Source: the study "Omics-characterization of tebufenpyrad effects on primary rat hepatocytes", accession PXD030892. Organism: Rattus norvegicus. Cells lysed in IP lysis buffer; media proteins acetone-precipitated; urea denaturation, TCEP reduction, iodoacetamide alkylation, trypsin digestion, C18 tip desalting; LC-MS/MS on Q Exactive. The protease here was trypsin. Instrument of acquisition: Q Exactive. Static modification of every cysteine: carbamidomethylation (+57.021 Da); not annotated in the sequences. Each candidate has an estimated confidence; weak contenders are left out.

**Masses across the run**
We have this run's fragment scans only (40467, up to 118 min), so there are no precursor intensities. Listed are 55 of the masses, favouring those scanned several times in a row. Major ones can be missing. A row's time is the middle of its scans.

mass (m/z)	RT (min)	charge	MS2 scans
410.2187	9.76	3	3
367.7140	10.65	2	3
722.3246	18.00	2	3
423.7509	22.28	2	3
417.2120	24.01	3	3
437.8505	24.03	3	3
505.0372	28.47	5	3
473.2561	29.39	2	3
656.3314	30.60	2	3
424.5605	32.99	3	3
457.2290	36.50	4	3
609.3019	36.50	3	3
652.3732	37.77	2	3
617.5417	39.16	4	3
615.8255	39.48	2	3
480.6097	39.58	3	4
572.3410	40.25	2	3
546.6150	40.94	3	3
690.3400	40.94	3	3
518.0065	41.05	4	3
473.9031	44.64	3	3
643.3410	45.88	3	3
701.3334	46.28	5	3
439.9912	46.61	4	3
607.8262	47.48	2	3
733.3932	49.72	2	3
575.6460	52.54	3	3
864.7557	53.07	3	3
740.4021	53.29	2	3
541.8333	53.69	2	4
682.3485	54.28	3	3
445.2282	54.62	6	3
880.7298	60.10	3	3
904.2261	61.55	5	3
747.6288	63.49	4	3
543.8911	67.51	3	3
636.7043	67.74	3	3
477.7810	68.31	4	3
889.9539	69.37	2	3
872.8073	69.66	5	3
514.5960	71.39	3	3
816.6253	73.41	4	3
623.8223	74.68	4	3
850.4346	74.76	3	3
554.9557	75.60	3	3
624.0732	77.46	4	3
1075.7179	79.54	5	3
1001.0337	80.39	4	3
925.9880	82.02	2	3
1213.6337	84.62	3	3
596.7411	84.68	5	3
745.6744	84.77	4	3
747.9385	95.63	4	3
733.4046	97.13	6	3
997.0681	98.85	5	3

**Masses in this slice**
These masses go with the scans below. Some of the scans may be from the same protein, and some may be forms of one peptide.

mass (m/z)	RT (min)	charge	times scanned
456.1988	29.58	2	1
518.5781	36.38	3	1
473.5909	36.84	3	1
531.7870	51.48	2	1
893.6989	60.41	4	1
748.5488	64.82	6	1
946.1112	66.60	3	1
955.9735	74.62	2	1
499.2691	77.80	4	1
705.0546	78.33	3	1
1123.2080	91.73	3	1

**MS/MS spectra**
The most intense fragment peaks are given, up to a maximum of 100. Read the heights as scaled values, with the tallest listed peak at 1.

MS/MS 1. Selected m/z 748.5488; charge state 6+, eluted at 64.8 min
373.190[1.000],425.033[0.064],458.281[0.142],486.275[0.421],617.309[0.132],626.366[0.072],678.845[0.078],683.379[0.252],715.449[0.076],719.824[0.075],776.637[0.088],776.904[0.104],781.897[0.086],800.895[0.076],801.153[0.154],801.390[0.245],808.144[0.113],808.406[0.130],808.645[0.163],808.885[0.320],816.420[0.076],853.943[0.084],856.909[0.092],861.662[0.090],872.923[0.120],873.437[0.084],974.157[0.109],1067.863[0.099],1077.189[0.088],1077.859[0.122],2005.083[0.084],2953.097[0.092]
Assignments: none
Peptide: no reliable match

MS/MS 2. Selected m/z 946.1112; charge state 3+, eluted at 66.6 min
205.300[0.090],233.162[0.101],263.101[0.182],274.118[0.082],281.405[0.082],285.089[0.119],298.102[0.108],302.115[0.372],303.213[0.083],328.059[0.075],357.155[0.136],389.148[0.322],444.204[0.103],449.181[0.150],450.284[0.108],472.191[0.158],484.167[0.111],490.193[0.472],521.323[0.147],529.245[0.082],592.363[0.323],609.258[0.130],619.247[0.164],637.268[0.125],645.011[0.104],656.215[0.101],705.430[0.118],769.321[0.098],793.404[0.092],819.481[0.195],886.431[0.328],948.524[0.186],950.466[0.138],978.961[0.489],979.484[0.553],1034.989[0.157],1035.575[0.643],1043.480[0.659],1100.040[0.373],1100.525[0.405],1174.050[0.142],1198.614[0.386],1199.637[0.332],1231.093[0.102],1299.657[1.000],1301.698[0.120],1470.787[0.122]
Assignments: y2 +KR 303.213, y3 +F 450.284, y4 +A 521.323, y5 +A 592.363, y6 +I 705.430, y7 +N 819.481, y8 +E 948.524, y9 +S 1035.575, y10 +Y 1198.614, y11 +T 1299.657, y17(2+) 950.466, y18(2+) +G 978.961, y19(2+) +E 1043.480, y20(2+) +I 1100.040, y22(2+) +DF 1231.093, b4 490.193, b5 +F 637.268, y19-NH3(2+) 1034.989, b3-H2O 357.155, b4-H2O 472.191, b5-H2O 619.247, internal DF 263.101, internal SW 274.118, internal WD 302.115, internal SWD 389.148, internal WDF 449.181
Peptide: TSWDFIEGEADDGITYSENIAAFKR selected as M+1
Probability: 99%
Protein: 2-Hydroxyacid oxidase 2 (Hao2, Q07523)

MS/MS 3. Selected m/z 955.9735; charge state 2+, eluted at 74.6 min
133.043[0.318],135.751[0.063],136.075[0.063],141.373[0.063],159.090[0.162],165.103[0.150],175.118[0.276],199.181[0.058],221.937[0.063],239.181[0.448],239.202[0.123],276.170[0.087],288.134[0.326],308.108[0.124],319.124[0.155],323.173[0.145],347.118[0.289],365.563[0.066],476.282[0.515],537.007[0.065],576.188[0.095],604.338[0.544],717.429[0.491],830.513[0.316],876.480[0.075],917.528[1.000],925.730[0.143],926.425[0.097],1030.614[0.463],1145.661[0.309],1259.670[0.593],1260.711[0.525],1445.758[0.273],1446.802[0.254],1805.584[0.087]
Assignments: y1 +R 175.118, y2 +T 276.170, y4 +SI 476.282, y5 +Q 604.338, y6 +L 717.429, y7 +L 830.513, y8 +S 917.528, y9 +L 1030.614, y10 +D 1145.661, y11 +N 1259.670, y12 +W 1445.758, b3-H2O 288.134, internal CW-CO 319.124, internal CW 347.118, internal CWND 576.188, imm C(cam) 133.043, imm W 159.090
Peptide: ASFCWNDLSLLQSITR
Probability: 99%
Protein: 2-Hydroxyacid oxidase 2 (Hao2, Q07523)

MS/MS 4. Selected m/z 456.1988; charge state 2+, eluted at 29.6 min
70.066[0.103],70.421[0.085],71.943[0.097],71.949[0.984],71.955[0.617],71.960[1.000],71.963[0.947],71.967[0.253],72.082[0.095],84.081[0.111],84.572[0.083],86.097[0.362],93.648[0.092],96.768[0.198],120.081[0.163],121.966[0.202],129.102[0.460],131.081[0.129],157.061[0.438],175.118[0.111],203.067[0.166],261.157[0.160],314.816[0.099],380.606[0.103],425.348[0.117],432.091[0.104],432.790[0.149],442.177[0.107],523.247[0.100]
Assignments: y2 +NK 261.157, y4 +DF 523.247, b2 +SD 203.067, y1-H2O 129.102, imm K-NH3 84.081, imm F 120.081
Peptide: SDWDFNK
Probability: 85%
Other contenders: something unlisted (15%)
Protein: 2-Hydroxyacid oxidase 2 (Hao2, Q07523)

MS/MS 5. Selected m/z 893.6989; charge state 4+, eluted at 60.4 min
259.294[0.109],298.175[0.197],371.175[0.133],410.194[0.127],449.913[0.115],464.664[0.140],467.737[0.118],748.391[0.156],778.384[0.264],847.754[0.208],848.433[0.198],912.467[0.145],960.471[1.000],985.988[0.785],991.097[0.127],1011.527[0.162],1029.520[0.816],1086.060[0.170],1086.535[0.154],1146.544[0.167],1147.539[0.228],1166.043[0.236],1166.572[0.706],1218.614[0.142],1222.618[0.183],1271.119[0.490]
Assignments: y7 748.391, y9 +PD 960.471, y10 +W 1146.544, y18(2+) 985.988, y20(2+) +IS 1086.060, y21(2+) +C 1166.043, y22(2+) +I 1222.618, y23(2+) +P 1271.119, y23(3+) 847.754, b10 1029.520, b3-H2O 298.175, b10-H2O 1011.527, internal PIC 371.175, y10 isotope 1147.539
Peptide: TTIQGQEISAPICISPTAFHSIAWPDGEKSTAR selected as M+2
Probability: 90%
Protein: 2-Hydroxyacid oxidase 2 (Hao2, Q07523)

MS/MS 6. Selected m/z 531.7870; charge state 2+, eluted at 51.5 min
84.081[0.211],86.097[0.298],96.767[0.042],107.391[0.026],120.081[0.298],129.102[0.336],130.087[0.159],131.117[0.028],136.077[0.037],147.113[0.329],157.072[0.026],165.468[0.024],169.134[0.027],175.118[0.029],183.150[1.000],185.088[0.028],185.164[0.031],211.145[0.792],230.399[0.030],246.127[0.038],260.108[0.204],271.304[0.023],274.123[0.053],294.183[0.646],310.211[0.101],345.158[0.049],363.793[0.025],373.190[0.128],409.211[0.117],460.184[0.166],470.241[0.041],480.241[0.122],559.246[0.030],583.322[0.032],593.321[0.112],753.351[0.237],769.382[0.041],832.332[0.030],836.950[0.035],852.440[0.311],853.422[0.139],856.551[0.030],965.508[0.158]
Assignments: y1 +K 147.113, y2 +F 294.183, y3 +D 409.211, y4 +A 480.241, y5 +L 593.321, y6 +C 753.351, y7 +V 852.440, y8 +L 965.508, b2 +PL 211.145, b3 +V 310.211, b4 +C 470.241, b5 +L 583.322, b7 +AD 769.382, y1-H2O 129.102, y1-NH3 130.087, a2 183.150, internal CL-CO 246.127, internal CL 274.123, internal CLA 345.158, internal LVC 373.190, internal CLAD 460.184, imm K-NH3 84.081, imm L/I 86.097, imm F 120.081
Peptide: PLVCLADFK
Probability: 99%
Protein: 2-Hydroxyacid oxidase 2 (Hao2, Q07523)

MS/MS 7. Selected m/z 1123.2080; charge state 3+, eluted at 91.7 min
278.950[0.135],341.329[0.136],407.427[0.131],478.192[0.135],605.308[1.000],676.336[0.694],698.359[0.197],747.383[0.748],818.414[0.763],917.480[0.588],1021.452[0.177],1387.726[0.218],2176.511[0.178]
Assignments: y5 605.308, y6 +A 676.336, y7 +A 747.383, y8 +A 818.414, y9 +V 917.480, y13 1387.726, b7 698.359, b9 +CY 1021.452
Peptide: AAQEANICYVISSYASYSLEDIVAAAPEGFR selected as M+2
Probability: 90%
Protein: 2-Hydroxyacid oxidase 2 (Hao2, Q07523)

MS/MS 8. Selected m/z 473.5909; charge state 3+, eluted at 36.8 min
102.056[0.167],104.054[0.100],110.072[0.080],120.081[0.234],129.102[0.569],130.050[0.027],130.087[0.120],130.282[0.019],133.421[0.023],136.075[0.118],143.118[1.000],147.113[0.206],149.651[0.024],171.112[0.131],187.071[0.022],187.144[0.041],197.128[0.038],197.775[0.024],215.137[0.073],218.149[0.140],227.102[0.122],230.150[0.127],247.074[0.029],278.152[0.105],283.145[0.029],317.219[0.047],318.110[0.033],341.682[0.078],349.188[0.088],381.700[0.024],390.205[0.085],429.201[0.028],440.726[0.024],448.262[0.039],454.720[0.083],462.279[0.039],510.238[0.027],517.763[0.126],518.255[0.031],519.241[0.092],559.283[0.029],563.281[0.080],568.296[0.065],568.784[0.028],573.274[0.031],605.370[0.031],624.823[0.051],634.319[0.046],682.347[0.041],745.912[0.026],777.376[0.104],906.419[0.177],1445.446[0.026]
Assignments: y1 +K 147.113, y2 +M 278.152, y3 +A 349.188, y4 +L 462.279, y7 +DAE 777.376, y8 +E 906.419, y9(2+) +K 517.763, y10(2+) +T 568.296, y11(2+) +L 624.823, b2 +GI 171.112, y1-H2O 129.102, y1-NH3 130.087, y10-H2O(2+) 559.283, a2 143.118, internal DA 187.071, internal LT-CO 187.144, internal LT-H2O 197.128, internal LT 215.137, internal TK 230.150, imm E 102.056, imm M 104.054
Peptide: GILTKEDAELAMK
Probability: 99%
Protein: 2-Hydroxyacid oxidase 2 (Hao2, Q07523)

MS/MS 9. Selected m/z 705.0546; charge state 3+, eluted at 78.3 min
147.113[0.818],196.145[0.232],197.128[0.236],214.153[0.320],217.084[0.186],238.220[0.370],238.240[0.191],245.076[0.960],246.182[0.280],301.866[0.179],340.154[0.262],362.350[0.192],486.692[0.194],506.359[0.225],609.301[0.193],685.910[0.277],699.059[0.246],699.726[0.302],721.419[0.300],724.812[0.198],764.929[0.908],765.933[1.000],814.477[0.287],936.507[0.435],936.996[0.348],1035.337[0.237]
Assignments: y1 +K 147.113, y2 +V 246.182, y13(2+) 685.910, y14(2+) +A 721.419, y15(2+) +S 764.929, y16(2+) +V 814.477, y18(2+) +DE 936.507, b3-NH3 340.154, a2 214.153, prec-H2O(3+) 699.059, internal DE-CO 217.084, internal DE 245.076
Peptide: QLDEVSASIDALREVVAAVK
Probability: 90%
Protein: 2-Hydroxyacid oxidase 2 (Hao2, Q07523)

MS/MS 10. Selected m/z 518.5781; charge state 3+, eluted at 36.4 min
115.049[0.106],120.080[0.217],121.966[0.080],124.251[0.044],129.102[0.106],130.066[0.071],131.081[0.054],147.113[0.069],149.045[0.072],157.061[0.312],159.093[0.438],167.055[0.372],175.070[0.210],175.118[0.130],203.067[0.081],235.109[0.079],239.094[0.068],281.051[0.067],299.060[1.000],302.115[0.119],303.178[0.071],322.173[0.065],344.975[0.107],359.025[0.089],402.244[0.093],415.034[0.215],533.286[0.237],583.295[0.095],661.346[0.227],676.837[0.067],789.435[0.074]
Assignments: y1 +R 175.118, y2 +Q 303.178, y3 +V 402.244, y4 +M 533.286, y5 +Q 661.346, y6 +K 789.435, y9(2+) +DFN 583.295, b2 +SD 203.067, a2 175.070, imm F 120.080, imm W 159.093
Peptide: SDWDFNKQMVQR
Probability: 99%
Protein: 2-Hydroxyacid oxidase 2 (Hao2, Q07523)

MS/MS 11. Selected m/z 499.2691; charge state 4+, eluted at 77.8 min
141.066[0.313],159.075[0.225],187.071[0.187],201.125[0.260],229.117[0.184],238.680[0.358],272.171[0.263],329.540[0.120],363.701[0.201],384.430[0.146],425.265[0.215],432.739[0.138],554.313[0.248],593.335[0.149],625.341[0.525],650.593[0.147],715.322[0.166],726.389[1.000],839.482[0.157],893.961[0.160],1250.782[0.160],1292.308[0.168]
Assignments: y3 +LHR 425.265, y4 +E 554.313, y5 +A 625.341, y6 +T 726.389, y6(2+) 363.701, y7 +L 839.482, b2 +GE 187.071, b7 715.322, a2 159.075, internal EV-CO 201.125, internal EV 229.117
Peptide: GEDGVKEVLDILTAELHR
Probability: 90%
Protein: 2-Hydroxyacid oxidase 2 (Hao2, Q07523)

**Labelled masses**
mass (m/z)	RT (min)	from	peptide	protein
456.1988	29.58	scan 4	SDWDFNK	Hao2
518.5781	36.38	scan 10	SDWDFNKQMVQR	Hao2
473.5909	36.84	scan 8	GILTKEDAELAMK	Hao2
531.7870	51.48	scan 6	PLVCLADFK	Hao2
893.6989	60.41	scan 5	TTIQGQEISAPICISPTAFHSIAWPDGEKSTAR selected as M+2	Hao2
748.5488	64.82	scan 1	unlabelled	-
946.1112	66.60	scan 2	TSWDFIEGEADDGITYSENIAAFKR selected as M+1	Hao2
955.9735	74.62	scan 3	ASFCWNDLSLLQSITR	Hao2
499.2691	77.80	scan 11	GEDGVKEVLDILTAELHR	Hao2
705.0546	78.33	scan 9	QLDEVSASIDALREVVAAVK	Hao2
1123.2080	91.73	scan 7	AAQEANICYVISSYASYSLEDIVAAAPEGFR selected as M+2	Hao2

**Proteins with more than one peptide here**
- Scans 2, 3, 4, 5, 6, 7, 8, 9, 10 and 11: 10 peptides of 2-Hydroxyacid oxidase 2 (Hao2, Q07523). These scans cover residues 2-10, 20-44, 62-125, 133-144, 203-218, 225-237, 252-271 and 313-330 of its 353 residues.